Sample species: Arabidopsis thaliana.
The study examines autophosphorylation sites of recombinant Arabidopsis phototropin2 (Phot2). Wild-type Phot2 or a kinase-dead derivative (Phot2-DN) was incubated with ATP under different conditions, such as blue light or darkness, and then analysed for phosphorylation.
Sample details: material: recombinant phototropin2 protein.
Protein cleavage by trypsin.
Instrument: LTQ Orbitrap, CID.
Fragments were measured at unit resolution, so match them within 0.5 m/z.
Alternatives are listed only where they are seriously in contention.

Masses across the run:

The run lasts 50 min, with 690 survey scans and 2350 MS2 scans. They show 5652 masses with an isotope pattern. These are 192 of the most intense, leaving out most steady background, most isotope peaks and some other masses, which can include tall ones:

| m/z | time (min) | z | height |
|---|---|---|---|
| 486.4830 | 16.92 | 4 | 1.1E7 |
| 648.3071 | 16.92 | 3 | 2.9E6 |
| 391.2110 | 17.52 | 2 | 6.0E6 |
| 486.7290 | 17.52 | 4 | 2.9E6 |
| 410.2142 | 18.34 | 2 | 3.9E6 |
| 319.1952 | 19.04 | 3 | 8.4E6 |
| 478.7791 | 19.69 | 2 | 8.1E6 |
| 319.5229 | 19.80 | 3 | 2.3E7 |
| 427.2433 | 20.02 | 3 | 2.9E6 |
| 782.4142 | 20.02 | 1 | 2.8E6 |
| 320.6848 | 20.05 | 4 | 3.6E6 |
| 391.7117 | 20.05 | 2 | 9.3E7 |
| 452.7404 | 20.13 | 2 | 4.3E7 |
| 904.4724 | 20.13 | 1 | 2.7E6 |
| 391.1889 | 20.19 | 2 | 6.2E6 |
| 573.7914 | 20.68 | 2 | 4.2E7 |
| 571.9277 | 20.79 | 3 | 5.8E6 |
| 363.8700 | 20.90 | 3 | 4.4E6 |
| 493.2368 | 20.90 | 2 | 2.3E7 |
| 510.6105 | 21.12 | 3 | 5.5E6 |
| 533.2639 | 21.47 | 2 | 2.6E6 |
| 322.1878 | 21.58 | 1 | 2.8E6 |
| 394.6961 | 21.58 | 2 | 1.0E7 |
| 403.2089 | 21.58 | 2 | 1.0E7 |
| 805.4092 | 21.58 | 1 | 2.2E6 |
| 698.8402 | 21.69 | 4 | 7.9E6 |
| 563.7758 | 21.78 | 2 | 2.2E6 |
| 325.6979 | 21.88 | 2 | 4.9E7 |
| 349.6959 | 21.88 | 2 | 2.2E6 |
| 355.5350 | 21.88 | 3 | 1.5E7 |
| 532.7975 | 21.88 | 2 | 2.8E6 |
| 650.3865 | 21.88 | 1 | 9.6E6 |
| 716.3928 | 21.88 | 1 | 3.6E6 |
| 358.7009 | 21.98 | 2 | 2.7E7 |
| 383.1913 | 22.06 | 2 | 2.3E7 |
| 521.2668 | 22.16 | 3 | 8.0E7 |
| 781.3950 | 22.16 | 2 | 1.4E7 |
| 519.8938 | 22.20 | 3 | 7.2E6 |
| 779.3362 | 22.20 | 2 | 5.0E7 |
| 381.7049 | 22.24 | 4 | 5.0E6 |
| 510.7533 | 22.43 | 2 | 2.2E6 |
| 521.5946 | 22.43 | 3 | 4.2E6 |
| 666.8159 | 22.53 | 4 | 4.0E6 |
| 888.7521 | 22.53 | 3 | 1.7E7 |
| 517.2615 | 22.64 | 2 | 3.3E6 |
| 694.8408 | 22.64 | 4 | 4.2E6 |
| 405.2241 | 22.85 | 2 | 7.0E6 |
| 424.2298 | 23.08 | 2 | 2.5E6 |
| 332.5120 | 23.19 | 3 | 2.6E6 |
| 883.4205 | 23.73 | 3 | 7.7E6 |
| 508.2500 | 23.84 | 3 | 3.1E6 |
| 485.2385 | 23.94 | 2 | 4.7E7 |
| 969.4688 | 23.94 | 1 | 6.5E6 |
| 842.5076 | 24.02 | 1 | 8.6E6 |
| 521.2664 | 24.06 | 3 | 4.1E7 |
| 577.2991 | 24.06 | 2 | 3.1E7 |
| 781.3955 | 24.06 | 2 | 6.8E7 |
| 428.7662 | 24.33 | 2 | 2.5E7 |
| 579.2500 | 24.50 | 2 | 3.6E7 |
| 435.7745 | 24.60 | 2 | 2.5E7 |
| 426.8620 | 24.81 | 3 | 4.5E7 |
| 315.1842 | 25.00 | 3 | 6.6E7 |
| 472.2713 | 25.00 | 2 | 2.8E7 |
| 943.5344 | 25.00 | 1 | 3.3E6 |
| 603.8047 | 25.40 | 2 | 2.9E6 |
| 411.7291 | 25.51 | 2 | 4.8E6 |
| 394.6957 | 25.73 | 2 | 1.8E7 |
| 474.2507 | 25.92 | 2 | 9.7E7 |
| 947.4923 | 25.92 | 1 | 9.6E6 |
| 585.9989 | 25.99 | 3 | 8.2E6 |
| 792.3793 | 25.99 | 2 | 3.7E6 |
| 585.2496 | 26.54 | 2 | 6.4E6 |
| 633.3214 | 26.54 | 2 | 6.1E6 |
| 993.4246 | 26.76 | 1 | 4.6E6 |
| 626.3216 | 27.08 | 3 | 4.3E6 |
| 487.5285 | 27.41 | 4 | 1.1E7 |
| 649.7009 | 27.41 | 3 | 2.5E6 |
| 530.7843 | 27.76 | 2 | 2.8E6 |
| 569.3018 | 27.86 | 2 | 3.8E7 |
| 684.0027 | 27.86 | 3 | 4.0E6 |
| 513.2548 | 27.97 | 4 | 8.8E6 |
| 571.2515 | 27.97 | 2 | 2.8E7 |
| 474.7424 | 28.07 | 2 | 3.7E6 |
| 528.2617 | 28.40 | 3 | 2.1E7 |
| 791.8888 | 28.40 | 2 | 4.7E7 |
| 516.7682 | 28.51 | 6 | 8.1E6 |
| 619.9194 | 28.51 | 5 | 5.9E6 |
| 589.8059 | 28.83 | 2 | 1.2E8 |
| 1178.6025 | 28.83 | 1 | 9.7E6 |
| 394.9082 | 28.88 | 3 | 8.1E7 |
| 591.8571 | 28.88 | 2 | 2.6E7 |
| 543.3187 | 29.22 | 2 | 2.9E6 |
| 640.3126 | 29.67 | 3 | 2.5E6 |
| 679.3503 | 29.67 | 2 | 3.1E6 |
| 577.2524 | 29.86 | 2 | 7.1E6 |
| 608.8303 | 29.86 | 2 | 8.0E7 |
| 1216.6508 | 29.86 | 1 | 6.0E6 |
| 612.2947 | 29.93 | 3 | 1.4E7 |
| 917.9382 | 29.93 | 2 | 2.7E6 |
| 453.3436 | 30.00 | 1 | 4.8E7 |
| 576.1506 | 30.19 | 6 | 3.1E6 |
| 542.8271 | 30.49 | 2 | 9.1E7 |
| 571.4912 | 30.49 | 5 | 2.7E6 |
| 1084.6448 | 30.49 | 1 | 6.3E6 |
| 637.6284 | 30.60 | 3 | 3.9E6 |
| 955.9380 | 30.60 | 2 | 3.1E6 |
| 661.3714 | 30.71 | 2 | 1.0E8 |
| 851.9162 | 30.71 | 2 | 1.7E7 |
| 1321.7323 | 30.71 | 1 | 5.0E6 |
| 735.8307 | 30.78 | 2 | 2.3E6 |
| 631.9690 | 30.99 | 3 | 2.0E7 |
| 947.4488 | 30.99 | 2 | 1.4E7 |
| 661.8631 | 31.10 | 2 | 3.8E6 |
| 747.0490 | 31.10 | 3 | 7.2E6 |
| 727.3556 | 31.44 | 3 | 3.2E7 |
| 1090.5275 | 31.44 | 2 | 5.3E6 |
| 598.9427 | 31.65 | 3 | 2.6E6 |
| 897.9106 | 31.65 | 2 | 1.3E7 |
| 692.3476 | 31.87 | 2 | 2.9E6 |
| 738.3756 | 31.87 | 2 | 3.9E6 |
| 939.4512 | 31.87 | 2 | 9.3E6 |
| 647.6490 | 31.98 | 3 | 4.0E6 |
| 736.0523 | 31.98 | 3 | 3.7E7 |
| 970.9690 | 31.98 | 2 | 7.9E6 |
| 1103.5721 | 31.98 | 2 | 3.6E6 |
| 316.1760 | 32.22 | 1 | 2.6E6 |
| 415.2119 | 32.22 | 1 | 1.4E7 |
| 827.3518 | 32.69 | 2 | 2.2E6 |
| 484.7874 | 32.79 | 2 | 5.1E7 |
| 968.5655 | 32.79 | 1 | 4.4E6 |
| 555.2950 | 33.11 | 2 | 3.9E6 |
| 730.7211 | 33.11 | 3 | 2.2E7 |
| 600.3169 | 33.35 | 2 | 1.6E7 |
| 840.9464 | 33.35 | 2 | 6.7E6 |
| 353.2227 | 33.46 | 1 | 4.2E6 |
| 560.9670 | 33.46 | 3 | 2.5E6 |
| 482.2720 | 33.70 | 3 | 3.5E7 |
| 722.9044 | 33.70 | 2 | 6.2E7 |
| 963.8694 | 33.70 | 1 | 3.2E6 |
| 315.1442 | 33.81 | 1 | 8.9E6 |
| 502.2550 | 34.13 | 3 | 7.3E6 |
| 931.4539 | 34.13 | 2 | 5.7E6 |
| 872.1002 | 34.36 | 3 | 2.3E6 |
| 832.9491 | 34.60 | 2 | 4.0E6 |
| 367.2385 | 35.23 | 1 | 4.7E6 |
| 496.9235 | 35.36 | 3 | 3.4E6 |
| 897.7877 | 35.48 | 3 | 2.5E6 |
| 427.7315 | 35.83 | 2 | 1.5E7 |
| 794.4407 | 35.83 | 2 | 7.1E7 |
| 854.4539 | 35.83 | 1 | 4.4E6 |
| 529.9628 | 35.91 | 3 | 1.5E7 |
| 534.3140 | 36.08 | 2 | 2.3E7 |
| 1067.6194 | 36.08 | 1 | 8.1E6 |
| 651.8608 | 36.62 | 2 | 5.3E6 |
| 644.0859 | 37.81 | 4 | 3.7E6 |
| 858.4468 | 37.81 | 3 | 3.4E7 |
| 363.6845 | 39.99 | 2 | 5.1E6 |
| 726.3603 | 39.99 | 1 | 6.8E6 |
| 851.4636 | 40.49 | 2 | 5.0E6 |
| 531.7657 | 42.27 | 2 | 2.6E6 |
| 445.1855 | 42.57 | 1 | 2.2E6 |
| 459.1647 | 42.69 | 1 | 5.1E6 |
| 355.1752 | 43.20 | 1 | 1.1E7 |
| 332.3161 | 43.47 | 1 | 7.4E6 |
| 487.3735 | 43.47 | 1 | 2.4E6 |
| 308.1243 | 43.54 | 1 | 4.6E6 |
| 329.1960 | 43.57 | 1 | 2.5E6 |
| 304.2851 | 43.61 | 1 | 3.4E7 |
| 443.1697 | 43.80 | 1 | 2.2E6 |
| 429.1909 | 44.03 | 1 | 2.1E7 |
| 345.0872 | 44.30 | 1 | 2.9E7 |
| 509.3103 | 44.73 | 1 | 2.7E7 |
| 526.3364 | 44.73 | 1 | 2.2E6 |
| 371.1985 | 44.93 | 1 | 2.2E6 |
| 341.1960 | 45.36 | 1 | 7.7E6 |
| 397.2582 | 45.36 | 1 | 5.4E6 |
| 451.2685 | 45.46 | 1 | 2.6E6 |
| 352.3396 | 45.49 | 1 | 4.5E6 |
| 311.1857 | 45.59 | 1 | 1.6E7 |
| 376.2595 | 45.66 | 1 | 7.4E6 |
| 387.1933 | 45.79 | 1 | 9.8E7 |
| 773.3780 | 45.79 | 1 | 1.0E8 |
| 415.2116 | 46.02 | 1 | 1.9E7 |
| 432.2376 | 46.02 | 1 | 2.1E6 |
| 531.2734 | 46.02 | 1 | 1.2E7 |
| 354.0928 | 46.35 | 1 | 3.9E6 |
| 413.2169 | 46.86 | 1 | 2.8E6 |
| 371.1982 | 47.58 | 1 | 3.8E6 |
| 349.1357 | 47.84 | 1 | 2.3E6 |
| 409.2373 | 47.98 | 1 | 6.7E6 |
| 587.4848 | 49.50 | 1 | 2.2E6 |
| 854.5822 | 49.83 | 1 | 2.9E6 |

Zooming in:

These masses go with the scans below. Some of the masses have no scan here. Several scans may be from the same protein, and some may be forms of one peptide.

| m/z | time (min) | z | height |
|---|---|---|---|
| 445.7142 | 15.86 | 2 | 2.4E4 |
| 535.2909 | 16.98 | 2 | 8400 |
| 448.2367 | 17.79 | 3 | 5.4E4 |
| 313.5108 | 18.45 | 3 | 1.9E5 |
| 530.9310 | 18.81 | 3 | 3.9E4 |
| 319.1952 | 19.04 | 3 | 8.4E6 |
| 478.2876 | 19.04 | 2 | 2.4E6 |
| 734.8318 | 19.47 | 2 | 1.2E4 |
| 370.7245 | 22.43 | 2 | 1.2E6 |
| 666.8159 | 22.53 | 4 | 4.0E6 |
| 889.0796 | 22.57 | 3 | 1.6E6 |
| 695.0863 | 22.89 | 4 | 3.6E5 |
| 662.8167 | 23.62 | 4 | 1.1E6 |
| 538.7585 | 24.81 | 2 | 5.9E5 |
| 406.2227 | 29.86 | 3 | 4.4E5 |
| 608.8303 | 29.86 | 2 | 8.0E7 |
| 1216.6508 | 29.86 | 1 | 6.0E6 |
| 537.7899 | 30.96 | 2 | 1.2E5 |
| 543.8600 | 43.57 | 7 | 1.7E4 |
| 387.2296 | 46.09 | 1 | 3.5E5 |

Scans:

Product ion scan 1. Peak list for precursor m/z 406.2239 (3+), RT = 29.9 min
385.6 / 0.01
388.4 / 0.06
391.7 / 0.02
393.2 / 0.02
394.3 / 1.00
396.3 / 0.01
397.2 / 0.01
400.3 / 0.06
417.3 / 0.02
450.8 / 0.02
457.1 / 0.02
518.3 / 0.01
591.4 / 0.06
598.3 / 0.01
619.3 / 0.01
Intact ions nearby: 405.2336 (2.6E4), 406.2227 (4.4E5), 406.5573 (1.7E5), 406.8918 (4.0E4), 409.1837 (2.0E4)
Explained peaks: b8-H2O++ = 391.7
Ranking:
1) QGIDLATTLER: 90%

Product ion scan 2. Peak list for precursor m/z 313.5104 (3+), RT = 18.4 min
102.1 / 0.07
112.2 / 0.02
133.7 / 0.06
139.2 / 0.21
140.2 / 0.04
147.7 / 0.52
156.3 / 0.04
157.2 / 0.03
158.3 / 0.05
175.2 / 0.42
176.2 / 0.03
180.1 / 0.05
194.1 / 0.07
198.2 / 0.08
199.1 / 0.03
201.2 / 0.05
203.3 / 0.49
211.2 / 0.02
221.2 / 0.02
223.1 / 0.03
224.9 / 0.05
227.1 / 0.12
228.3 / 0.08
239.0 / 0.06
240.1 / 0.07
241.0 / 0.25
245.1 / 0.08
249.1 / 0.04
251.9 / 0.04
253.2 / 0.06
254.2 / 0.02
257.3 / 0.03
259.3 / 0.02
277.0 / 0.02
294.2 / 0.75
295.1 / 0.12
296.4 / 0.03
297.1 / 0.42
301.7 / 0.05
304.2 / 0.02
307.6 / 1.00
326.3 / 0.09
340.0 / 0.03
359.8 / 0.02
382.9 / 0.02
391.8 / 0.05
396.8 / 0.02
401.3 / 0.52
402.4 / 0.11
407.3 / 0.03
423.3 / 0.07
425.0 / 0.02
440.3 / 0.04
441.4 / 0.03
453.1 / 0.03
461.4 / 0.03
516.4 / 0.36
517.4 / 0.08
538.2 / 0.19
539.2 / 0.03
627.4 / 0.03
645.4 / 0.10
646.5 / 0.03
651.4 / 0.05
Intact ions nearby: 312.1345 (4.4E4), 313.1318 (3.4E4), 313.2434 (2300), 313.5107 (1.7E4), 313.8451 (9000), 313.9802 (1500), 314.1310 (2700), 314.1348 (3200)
Explained peaks: y1 +R = 175.2 | y3 +LL = 401.3 | y4 +D = 516.4 | y5 +E = 645.4 | b2 +RH = 294.2 | b2++ = 147.7 | b3 +E = 423.3 | b4 +D = 538.2 | b5 +L = 651.4 | b5++ = 326.3 | prec-H2O+++ = 307.6 | y3 M+1 = 402.4 | y4 M+1 = 517.4 | b4 M+1 = 539.2 | y5 M+1 = 646.5
Ranking:
1) RHEDLLR: 99%

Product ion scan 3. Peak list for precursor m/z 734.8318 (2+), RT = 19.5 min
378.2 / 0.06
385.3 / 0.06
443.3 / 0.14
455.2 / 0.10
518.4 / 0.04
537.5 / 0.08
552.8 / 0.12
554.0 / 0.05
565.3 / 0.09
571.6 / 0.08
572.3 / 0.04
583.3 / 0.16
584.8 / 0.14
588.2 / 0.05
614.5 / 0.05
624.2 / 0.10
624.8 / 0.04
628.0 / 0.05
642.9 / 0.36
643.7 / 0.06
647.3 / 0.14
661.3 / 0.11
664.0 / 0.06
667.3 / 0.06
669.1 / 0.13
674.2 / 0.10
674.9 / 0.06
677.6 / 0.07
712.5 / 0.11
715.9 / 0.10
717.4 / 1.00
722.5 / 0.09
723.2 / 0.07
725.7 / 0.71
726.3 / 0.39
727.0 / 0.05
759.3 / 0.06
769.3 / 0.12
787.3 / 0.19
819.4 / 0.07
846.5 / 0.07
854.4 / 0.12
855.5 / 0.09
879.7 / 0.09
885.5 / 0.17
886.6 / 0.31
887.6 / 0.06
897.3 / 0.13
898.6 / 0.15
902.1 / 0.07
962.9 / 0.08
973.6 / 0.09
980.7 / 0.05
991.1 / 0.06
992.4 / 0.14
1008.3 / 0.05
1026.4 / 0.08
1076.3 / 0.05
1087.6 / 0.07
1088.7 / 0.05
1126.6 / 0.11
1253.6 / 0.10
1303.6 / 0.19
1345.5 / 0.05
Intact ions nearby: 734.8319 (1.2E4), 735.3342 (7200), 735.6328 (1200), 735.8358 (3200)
Explained peaks: y5 = 583.3 | y7 +SV = 769.3 | y9 +QE = 1026.4 | y11 +QV = 1253.6 | b4 = 443.3 | b7 +QES = 787.3 | b8 +V = 886.6 | b9 +S = 973.6 | b10 +N = 1087.6 | b12 +DT = 1303.6 | y5-H2O = 565.3 | a7 = 759.3 | prec-H2O++ = 725.7 | b8 M+1 = 887.6 | b10 M+1 = 1088.7
Ranking:
1) KSQVQESVSNDTM(ox): 99%

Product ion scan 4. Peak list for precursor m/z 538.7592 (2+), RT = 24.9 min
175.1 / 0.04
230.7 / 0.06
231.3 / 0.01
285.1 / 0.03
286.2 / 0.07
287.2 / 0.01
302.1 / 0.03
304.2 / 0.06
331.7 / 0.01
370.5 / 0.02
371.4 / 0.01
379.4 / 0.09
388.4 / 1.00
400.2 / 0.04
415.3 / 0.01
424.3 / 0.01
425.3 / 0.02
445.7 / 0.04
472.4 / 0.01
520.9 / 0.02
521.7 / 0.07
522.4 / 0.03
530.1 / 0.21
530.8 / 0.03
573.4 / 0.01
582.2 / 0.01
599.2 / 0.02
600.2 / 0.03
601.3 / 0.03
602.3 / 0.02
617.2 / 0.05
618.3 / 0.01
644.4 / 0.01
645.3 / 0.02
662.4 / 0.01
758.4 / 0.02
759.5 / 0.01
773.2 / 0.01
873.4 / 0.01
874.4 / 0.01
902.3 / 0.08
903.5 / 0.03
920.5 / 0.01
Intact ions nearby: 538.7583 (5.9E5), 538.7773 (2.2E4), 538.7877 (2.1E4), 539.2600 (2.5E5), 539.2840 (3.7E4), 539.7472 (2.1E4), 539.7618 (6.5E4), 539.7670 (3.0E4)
Explained peaks: y1 +R = 175.1 | y2 +E = 304.2 | y6++ = 388.4 | y7++ +D = 445.7 | b2 +WD = 302.1 | b5 +LSD = 617.2 | b7 +RE = 902.3 | y2-H2O = 286.2 | y5-NH3 = 645.3 | y6-NH3 = 758.4 | y6-H2O++ = 379.4 | b2-NH3 = 285.1 | b5-NH3 = 600.2 | prec-H2O++ = 530.1 | b5 M+1 = 618.3 | y6-NH3 M+1 = 759.5 | b7 M+1 = 903.5
Ranking:
1) WDLSDRER: 99%

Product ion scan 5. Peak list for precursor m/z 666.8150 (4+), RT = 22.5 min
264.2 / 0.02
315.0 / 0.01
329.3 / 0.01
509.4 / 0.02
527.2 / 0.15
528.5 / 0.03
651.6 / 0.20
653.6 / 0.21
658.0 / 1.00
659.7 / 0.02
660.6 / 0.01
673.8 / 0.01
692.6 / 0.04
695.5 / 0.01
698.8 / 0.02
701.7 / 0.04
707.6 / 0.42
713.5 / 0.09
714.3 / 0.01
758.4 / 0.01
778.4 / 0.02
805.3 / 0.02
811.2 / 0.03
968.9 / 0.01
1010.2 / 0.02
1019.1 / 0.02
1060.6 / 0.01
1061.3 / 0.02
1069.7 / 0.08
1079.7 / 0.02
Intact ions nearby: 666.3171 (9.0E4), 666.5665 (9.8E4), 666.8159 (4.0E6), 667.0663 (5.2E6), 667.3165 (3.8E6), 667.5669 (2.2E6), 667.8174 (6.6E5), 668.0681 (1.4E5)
Explained peaks: y5 = 527.2 | y5++ = 264.2 | b7 = 758.4 | b19++ = 1019.1 | b20++ +T = 1069.7 | y5-H2O = 509.4 | b12-NH3++ = 653.6
Ranking:
1) SQVQESVSNDTM(ox)VKPDSSTTPTPGR: 75%
2) SQVQESVSNDTMVKP(ox)DSSTTPTPGR: 15%
Positional isomers that this scan does not fully resolve.

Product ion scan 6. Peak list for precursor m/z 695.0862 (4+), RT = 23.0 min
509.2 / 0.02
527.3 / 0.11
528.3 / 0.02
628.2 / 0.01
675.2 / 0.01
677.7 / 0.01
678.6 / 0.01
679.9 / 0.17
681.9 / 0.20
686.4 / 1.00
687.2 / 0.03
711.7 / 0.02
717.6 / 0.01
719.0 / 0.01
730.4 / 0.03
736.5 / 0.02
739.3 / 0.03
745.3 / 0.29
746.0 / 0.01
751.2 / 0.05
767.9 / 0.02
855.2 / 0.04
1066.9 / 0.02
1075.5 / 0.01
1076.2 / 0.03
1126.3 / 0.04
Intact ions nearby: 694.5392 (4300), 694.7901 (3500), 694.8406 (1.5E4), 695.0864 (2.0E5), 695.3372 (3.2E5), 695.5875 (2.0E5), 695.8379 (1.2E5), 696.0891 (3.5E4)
Explained peaks: none
Ranking: unassigned

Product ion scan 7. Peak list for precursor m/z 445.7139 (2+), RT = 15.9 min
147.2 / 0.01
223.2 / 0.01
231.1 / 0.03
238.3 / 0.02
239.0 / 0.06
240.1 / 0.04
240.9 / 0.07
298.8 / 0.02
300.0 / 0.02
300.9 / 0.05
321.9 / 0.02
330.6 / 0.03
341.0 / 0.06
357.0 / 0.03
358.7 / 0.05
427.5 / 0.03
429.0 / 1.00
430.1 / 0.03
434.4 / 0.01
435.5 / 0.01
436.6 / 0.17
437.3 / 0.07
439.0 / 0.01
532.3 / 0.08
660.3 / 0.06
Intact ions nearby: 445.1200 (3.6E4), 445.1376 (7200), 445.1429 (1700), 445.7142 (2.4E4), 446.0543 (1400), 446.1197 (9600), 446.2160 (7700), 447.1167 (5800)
Explained peaks: y1 +K = 147.2 | y5 = 532.3 | y6 +Q = 660.3 | y6++ = 330.6 | b2 +DD = 231.1 | b3-H2O = 341.0 | prec-H2O++ = 436.6
Ranking:
1) DDQGNTIK: 98%

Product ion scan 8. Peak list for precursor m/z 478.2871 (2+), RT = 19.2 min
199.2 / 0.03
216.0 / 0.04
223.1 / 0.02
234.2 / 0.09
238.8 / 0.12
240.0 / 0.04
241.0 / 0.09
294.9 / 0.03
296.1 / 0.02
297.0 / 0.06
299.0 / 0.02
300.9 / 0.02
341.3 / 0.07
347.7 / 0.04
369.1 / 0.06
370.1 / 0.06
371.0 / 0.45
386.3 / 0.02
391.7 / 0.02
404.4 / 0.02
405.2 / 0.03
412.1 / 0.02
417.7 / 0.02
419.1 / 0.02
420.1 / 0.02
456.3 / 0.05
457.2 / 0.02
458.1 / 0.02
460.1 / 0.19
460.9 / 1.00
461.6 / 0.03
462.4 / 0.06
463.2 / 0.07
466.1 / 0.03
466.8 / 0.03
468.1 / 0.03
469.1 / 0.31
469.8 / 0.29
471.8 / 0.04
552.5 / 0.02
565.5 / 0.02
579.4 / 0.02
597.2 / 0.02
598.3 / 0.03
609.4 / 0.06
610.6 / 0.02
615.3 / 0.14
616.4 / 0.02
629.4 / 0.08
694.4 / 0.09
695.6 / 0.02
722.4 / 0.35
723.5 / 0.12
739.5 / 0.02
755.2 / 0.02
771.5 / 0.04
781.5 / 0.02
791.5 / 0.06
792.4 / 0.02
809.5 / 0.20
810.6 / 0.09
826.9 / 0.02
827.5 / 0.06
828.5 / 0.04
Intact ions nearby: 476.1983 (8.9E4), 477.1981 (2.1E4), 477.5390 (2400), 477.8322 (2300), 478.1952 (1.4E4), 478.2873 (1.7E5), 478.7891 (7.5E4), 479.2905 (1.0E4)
Explained peaks: y2 +SK = 234.2 | y6 = 615.3 | y7 +R = 771.5 | b3 +ALR = 341.3 | b6 +PNG = 609.4 | b7 +L = 722.4 | b8 +S = 809.5 | y6-NH3 = 598.3 | b8-H2O = 791.5 | a7 = 694.4 | a8 = 781.5 | prec-H2O++ = 469.1 | b6 M+1 = 610.6 | y6 M+1 = 616.4 | b7 M+1 = 723.5 | b8 M+1 = 810.6
Ranking:
1) ALRPNGLSK: 99%

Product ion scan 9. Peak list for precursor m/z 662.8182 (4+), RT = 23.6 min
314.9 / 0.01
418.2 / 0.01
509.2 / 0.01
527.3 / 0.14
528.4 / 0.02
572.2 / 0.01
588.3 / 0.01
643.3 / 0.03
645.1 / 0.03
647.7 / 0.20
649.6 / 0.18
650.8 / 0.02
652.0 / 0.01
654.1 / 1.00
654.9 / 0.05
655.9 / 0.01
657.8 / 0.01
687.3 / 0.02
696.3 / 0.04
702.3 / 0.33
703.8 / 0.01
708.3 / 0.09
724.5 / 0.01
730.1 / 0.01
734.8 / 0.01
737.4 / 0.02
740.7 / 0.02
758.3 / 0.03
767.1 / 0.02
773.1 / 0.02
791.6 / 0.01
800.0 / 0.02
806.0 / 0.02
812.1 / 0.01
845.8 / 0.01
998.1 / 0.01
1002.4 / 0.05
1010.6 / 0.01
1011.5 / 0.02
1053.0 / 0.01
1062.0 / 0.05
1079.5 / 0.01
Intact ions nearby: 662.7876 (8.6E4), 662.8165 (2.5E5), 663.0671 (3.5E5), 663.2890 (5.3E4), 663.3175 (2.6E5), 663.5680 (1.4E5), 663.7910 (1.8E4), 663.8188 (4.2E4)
Explained peaks: y5 = 527.3 | b7 = 758.3 | b12++ = 654.1 | b12-H2O++ = 645.1 | y5 M+1 = 528.4
Ranking:
1) SQVQESVSNDTMVKPDSSTTPTPGR: 90%

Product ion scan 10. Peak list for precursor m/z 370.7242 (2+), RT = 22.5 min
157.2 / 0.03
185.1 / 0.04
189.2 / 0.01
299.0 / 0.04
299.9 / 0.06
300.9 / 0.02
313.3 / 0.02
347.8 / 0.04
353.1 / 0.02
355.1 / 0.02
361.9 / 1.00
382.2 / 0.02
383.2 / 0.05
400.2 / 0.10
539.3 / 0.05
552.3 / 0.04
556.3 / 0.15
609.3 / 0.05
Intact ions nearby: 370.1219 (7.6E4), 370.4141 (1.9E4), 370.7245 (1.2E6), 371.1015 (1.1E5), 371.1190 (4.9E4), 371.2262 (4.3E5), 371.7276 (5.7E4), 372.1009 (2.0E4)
Relative to scan 8, the neutral mass is about 215.13 Da lighter. The peaks in common include scan 8's b6. Moved by the same mass: that scan's y6 to 400.2 (y4 here), y7 to 556.3 (y5 here).
Explained peaks: y2 +GL = 189.2 | y4 +PN = 400.2 | y5 +R = 556.3 | b2 +AL = 185.1 | b5 +RPN = 552.3 | b6 +G = 609.3 | y4-H2O = 382.2 | y4-NH3 = 383.2 | y5-NH3 = 539.3 | a2 = 157.2 | a3 = 313.3 | prec-H2O++ = 361.9
Ranking:
1) ALRPNGL: 98%

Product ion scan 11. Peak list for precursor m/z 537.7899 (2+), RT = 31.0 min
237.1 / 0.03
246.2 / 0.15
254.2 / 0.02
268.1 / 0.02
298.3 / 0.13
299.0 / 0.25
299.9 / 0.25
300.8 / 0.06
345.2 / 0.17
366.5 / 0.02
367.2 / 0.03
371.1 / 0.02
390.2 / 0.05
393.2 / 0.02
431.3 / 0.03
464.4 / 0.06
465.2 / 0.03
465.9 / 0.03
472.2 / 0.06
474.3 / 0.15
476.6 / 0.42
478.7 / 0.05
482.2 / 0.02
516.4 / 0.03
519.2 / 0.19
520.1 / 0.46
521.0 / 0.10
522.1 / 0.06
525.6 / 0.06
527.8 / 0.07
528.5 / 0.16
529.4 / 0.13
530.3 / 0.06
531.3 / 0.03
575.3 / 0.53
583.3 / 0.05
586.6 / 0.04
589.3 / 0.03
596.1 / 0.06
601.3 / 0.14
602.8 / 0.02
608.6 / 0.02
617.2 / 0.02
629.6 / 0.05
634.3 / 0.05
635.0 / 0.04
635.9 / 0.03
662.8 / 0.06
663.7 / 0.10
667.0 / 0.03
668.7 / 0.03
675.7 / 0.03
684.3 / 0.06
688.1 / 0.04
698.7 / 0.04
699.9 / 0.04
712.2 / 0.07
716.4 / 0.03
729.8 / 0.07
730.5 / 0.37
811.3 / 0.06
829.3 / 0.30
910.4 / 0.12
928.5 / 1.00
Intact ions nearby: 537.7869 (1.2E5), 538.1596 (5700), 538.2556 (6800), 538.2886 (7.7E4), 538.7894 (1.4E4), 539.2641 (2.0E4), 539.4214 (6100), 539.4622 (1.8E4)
Explained peaks: y2 +VQ = 246.2 | y3 +V = 345.2 | y4 +E = 474.3 | y5 +T = 575.3 | b6 = 601.3 | b7 +E = 730.5 | b8 +V = 829.3 | b9 +V = 928.5 | b5-H2O = 482.2 | b6-H2O = 583.3 | b9-H2O = 910.4
Ranking:
1) ALDSITEVVQ: 99%

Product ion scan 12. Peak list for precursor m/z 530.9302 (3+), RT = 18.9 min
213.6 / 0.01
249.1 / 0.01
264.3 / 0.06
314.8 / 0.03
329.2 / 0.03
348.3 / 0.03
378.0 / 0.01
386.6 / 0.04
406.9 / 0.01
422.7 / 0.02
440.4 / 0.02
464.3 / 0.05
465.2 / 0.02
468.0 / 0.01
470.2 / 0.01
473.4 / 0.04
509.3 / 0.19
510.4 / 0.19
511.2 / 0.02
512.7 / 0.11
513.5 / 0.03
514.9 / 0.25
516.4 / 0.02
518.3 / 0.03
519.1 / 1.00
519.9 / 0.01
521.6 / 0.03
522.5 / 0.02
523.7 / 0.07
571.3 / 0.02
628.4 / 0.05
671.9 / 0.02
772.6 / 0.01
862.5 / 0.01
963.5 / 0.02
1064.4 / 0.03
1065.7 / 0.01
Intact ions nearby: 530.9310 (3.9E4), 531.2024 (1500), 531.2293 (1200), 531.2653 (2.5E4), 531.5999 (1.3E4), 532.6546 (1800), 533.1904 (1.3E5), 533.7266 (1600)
Explained peaks: y3 +PGR = 329.2 | y5++ +PT = 264.3 | y6 +T = 628.4 | y6++ = 314.8 | b3 +TM(ox)V = 348.3 | b8 = 862.5 | b9 +T = 963.5 | b10 +T = 1064.4 | y5-H2O = 509.3 | b9-H2O++ = 473.4 | b10-H2O++ = 523.7
Ranking:
1) TM(ox)VKPDSSTTPTPGR: 99%

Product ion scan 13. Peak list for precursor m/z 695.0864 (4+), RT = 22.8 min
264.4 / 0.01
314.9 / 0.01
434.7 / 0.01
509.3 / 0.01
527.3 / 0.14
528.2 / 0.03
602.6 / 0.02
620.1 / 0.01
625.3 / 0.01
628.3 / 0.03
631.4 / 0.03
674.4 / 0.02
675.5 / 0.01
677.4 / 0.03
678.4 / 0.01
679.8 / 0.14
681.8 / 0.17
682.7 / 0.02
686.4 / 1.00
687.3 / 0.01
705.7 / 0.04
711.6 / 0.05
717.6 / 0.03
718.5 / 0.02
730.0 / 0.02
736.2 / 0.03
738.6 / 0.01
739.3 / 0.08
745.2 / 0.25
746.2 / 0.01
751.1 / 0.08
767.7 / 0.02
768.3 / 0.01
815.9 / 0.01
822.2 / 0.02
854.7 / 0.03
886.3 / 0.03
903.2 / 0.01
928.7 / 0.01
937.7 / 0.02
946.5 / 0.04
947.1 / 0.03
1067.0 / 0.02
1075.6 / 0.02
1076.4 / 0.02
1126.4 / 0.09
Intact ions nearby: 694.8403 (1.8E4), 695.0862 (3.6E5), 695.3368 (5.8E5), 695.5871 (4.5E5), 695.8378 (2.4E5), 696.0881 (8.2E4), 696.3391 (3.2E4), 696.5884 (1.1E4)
Explained peaks: none
Ranking: unknown

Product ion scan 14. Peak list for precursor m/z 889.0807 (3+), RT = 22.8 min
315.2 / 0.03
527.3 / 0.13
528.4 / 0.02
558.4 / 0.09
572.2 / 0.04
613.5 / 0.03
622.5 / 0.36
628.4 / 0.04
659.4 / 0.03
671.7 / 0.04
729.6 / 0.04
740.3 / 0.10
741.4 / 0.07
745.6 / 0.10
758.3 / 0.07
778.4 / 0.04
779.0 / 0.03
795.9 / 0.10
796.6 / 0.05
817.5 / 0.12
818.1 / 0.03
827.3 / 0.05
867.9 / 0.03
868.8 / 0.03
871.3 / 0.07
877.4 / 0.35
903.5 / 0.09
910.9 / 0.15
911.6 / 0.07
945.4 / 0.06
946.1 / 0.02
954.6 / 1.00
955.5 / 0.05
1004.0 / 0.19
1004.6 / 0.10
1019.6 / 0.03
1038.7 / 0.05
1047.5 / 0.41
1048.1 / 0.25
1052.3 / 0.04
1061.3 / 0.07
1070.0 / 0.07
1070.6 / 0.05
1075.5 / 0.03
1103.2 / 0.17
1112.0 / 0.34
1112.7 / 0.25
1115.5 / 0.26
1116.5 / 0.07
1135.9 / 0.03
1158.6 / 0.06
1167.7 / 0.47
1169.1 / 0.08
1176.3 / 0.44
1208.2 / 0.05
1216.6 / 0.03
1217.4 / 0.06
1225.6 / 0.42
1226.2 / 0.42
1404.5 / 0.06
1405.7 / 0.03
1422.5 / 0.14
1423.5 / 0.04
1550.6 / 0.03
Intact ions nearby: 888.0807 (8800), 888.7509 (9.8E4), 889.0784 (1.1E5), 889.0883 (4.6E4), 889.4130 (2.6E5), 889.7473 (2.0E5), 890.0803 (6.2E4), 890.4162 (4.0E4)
Explained peaks: y5 = 527.3 | y6 +T = 628.4 | y9 +SST = 903.5 | y11 +PD = 1115.5 | y11++ = 558.4 | y12++ +K = 622.5 | y14++ +M(ox)V = 745.6 | y15++ +T = 795.9 | y17++ +N(deam)D = 910.9 | y18++ +S = 954.6 | y19++ +V = 1004.0 | y20++ +S = 1047.5 | y21++ +E = 1112.0 | y22++ +Q = 1176.3 | y23++ +V = 1225.6 | b3 +SQV = 315.2 | b5 +QE = 572.2 | b6 +S = 659.4 | b7 +V = 758.3 | b10 +SN(deam)D = 1075.5 | b13 +TM(ox)V = 1422.5 | b14 +K = 1550.6 | b19++ = 1019.6 | b20++ +T = 1070.0 | b22++ +PT = 1169.1 | y21-H2O++ = 1103.2 | y23-H2O++ = 1216.6 | b7-H2O = 740.3 | b11-H2O = 1158.6 | y23+++ or a8 = 817.5 | y5 M+1 = 528.4 | y11 M+1 = 1116.5 | b13 M+1 = 1423.5
Ranking:
1) SQVQESVSN(deam)DTM(ox)VKPDSSTTPTPGR: 95%

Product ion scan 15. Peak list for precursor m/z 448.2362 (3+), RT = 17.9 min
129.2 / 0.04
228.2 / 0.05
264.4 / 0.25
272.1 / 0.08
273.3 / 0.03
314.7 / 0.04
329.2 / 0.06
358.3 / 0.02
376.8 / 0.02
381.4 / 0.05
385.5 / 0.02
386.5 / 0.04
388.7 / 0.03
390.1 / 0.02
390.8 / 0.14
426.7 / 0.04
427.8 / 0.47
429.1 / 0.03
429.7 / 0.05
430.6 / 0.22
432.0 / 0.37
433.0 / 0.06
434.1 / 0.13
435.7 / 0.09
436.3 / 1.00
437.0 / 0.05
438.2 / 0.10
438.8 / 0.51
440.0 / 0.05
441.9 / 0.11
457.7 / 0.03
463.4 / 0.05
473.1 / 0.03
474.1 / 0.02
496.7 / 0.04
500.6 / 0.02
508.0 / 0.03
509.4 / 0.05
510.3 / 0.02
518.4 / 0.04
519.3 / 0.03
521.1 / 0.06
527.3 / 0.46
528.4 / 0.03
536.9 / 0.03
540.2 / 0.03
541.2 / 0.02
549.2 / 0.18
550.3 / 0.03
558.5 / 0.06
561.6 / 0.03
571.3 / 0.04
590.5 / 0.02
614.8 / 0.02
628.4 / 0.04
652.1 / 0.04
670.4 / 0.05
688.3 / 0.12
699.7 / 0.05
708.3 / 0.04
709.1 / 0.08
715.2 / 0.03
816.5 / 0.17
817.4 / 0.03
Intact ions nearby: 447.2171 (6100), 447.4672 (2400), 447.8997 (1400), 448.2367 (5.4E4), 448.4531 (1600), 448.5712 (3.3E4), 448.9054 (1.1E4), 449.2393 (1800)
Compared with scan 12, this peptide measures about 248.08 Da lighter. Shared peaks include scan 12's y3, y6 and y6++.
Explained peaks: y3 +PGR = 329.2 | y6 +TPT = 628.4 | y6++ = 314.7 | y11++ = 558.5 | b2 +VK = 228.2 | b7++ = 358.3 | y11-H2O++ = 549.2 | b5++ or y5++ = 264.4 | b5 or y5 = 527.3 | y8 or b8 = 816.5
Ranking:
1) VKPDSSTTPTPGR: 99%

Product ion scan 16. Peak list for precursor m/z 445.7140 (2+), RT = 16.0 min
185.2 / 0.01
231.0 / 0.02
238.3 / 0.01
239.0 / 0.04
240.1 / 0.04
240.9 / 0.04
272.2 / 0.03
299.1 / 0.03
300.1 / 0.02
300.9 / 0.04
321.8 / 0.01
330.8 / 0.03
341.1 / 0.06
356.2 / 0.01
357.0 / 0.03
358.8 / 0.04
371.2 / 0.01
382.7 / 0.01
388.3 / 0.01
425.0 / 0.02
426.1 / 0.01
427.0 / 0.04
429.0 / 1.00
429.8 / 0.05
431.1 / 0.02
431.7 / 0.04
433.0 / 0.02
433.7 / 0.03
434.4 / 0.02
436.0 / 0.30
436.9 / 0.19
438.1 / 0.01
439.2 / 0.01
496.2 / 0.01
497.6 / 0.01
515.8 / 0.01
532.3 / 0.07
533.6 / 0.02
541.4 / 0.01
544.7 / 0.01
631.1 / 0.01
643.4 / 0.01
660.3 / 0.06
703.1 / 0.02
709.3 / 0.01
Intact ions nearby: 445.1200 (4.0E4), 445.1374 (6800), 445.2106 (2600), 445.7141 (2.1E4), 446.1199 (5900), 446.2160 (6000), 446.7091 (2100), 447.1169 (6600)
The same precursor as scan 7 and at about the same time. The peaks in common include that scan's b2, y5 and y6.
Explained peaks: y5 = 532.3 | y6 +Q = 660.3 | b2 +DD = 231.0 | b3-H2O = 341.1
Ranking:
1) DDQGNTIK: 98%

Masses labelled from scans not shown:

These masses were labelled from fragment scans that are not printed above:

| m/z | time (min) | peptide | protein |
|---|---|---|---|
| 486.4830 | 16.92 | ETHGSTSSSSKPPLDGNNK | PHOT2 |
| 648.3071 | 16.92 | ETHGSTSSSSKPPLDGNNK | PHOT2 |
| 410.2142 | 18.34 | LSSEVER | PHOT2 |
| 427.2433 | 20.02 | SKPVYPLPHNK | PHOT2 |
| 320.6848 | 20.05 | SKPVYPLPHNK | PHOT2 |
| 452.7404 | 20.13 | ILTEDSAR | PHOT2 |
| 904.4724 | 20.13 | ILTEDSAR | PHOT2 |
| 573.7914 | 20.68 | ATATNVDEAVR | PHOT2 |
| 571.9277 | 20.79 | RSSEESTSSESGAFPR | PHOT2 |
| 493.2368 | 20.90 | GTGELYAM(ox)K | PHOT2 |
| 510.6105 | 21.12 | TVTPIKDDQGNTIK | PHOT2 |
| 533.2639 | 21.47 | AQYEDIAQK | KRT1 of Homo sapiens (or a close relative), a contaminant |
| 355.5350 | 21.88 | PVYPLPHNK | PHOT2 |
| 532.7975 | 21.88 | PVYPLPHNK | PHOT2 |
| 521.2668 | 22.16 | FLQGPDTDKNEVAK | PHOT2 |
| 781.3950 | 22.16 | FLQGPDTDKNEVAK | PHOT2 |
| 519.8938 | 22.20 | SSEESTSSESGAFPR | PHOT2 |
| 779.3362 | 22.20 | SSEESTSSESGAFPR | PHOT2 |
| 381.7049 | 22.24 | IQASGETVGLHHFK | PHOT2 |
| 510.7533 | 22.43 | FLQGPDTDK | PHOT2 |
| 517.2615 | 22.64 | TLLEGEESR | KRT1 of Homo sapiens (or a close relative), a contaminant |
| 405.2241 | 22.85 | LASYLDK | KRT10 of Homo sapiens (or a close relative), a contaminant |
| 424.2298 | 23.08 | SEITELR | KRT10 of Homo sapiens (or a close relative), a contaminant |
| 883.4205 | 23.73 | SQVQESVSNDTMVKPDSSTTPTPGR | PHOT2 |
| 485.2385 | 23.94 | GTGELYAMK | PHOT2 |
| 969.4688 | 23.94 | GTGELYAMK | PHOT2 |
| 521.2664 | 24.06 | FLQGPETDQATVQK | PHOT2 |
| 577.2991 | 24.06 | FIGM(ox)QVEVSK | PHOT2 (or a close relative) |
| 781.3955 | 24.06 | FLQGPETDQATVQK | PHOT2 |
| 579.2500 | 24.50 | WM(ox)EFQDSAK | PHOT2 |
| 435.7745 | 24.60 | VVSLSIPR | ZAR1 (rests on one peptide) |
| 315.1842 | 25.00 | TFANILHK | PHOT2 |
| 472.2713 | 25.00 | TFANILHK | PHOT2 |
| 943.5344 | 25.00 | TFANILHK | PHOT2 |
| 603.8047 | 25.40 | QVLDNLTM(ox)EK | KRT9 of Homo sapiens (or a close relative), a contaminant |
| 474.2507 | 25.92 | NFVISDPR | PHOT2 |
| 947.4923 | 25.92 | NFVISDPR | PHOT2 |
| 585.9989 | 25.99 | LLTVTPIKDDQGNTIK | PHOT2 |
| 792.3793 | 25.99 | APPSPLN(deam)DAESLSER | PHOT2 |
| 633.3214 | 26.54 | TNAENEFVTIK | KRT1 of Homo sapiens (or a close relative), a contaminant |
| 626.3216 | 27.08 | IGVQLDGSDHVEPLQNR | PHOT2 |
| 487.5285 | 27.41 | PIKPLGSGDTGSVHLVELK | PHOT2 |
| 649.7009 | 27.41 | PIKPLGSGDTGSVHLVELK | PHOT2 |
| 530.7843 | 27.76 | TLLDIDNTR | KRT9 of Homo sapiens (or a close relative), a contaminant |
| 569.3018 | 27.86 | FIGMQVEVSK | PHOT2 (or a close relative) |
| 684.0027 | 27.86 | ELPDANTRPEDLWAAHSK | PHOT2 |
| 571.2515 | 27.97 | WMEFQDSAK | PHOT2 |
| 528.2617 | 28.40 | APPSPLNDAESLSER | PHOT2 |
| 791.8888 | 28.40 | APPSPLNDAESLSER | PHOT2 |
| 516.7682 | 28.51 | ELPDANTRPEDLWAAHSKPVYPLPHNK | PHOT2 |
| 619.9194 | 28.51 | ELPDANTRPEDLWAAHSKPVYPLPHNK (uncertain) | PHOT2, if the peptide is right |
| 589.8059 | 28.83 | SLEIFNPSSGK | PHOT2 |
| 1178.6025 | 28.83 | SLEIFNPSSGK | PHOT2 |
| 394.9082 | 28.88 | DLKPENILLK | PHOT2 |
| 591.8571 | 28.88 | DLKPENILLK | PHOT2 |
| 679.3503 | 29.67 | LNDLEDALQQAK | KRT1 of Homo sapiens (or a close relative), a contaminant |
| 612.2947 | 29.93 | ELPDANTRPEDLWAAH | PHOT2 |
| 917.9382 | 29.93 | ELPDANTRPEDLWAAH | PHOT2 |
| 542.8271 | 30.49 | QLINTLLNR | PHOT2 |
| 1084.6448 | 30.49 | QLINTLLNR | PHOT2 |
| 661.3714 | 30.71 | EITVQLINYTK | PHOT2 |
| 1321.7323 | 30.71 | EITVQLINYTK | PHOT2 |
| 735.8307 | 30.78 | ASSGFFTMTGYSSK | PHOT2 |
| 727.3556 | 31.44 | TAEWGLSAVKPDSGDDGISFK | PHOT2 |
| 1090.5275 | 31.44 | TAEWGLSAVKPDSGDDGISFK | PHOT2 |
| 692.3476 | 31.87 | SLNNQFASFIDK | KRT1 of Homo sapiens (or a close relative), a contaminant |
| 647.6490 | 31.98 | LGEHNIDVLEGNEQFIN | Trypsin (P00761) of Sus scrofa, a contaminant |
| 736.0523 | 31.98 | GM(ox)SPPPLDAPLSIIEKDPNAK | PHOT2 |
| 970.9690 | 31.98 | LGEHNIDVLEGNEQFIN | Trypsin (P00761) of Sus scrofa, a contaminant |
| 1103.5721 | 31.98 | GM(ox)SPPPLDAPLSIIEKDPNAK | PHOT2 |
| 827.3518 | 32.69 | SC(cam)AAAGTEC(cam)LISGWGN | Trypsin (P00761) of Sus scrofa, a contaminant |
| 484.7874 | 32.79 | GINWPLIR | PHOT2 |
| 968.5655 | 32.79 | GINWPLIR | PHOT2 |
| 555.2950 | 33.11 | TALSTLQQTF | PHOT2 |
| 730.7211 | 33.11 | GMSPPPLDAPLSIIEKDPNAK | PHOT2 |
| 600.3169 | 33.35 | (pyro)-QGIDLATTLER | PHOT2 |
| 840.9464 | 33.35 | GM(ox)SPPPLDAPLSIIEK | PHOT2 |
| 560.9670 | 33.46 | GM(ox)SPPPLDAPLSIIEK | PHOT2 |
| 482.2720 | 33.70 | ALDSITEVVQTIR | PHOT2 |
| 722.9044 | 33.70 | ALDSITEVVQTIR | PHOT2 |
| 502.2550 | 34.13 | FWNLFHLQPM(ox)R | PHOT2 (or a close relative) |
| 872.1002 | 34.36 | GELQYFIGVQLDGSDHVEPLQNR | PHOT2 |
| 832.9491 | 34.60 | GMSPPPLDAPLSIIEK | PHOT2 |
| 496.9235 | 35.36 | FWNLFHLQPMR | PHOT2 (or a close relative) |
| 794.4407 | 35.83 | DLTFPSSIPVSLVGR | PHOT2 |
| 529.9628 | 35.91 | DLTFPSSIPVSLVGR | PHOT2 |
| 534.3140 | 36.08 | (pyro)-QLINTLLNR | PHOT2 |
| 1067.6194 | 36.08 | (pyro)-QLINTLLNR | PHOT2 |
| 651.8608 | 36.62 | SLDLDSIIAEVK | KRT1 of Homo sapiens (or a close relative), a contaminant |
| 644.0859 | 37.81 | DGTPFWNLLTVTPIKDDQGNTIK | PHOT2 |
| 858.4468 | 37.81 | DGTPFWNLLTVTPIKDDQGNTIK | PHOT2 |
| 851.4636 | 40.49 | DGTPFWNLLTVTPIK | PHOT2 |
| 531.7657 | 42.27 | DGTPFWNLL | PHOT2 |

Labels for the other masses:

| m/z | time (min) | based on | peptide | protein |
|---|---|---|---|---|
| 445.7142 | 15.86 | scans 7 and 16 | DDQGNTIK | PHOT2 |
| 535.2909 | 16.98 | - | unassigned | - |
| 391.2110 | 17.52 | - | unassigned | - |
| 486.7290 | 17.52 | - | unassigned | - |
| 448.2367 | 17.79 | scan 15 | VKPDSSTTPTPGR | PHOT2 |
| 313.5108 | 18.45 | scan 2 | RHEDLLR | PHOT2 |
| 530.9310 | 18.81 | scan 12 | TM(ox)VKPDSSTTPTPGR | PHOT2 |
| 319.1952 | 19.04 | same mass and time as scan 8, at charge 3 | ALRPNGLSK | PHOT2 |
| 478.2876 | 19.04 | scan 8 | ALRPNGLSK | PHOT2 |
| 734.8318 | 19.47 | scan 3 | KSQVQESVSNDTM(ox) | PHOT2 |
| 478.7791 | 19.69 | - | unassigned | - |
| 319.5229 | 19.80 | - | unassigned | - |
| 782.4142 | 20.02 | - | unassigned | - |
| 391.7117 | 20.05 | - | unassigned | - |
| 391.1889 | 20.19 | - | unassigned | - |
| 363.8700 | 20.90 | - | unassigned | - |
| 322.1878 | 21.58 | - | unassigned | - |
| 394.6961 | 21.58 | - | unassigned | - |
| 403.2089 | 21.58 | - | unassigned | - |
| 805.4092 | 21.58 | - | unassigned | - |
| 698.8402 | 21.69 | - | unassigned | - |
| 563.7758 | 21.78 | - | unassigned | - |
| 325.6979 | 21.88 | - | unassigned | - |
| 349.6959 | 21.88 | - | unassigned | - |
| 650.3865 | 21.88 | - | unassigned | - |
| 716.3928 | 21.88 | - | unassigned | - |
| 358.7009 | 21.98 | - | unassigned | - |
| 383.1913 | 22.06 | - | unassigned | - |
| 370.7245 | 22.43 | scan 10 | ALRPNGL | PHOT2 (or a close relative) |
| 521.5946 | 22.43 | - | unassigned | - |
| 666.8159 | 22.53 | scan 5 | SQVQESVSNDTM(ox)VKPDSSTTPTPGR (site uncertain) | PHOT2 |
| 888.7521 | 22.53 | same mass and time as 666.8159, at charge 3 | SQVQESVSNDTM(ox)VKPDSSTTPTPGR (site uncertain) | PHOT2 |
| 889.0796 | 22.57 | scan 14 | SQVQESVSN(deam)DTM(ox)VKPDSSTTPTPGR | PHOT2 |
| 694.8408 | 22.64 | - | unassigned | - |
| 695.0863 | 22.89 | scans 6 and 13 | unassigned | - |
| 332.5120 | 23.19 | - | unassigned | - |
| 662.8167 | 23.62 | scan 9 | SQVQESVSNDTMVKPDSSTTPTPGR | PHOT2 |
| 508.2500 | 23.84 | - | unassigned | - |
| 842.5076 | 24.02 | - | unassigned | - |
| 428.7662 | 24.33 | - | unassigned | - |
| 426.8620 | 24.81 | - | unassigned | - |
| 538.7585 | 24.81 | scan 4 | WDLSDRER | PHOT2 |
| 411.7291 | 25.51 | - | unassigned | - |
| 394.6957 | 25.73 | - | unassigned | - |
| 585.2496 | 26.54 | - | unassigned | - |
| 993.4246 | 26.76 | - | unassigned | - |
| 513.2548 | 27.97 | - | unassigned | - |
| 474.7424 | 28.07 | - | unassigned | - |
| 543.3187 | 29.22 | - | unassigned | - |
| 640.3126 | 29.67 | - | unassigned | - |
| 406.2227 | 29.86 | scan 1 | QGIDLATTLER | PHOT2 |
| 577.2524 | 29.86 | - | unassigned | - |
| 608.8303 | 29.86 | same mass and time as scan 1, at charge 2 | QGIDLATTLER | PHOT2 |
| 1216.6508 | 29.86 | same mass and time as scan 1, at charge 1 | QGIDLATTLER | PHOT2 |
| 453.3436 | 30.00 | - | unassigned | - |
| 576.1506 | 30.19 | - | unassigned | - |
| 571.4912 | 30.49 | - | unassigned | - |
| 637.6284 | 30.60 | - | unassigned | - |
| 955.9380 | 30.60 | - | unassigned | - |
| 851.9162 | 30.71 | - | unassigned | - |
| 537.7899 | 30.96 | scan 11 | ALDSITEVVQ | PHOT2 |
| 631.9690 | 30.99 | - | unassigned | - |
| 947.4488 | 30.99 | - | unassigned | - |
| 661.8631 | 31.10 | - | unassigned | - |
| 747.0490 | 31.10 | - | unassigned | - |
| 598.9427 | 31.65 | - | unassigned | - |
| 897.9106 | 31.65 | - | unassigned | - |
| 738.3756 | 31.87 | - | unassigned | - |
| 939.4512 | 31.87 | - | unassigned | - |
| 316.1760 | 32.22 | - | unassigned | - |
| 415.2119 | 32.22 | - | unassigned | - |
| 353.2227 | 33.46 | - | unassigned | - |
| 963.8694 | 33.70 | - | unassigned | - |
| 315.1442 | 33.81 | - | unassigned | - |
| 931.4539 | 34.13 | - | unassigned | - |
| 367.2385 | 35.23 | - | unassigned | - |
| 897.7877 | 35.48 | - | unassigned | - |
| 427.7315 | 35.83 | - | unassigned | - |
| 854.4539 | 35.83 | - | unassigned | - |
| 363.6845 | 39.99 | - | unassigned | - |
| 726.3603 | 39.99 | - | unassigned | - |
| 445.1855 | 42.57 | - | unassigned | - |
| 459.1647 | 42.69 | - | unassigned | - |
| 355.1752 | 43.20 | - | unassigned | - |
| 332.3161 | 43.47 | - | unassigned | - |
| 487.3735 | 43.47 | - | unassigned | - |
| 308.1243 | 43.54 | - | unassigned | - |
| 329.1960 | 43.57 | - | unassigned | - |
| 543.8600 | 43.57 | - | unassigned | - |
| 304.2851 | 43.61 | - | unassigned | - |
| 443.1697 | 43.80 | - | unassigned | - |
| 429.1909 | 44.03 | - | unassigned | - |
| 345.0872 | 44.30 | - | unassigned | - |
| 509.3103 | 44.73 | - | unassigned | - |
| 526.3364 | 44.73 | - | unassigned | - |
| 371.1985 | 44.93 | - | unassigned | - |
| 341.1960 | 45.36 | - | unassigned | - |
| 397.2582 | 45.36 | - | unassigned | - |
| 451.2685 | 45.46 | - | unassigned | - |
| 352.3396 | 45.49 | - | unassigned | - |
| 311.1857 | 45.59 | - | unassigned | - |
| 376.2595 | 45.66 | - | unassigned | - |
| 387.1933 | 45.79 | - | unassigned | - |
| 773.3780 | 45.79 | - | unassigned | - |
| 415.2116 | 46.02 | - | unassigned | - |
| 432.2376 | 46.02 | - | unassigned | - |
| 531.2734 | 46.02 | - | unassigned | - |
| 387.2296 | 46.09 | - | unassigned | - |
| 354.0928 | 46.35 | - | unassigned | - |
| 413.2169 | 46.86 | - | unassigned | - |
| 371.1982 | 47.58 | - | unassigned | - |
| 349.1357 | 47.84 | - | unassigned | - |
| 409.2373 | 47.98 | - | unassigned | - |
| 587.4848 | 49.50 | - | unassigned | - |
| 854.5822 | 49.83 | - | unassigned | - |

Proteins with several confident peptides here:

- Scans 1, 2, 3, 4, 5, 7, 8, 9, 10, 11, 12, 14, 15 and 16: 11 peptides of Phototropin-2 (PHOT2, P93025). These scans cover residues 221-228, 247-255, 268-277, 283-308, 340-346, 365-372 and 376-386 of its 915 residues. 1 of the peptides could also come from a close relative.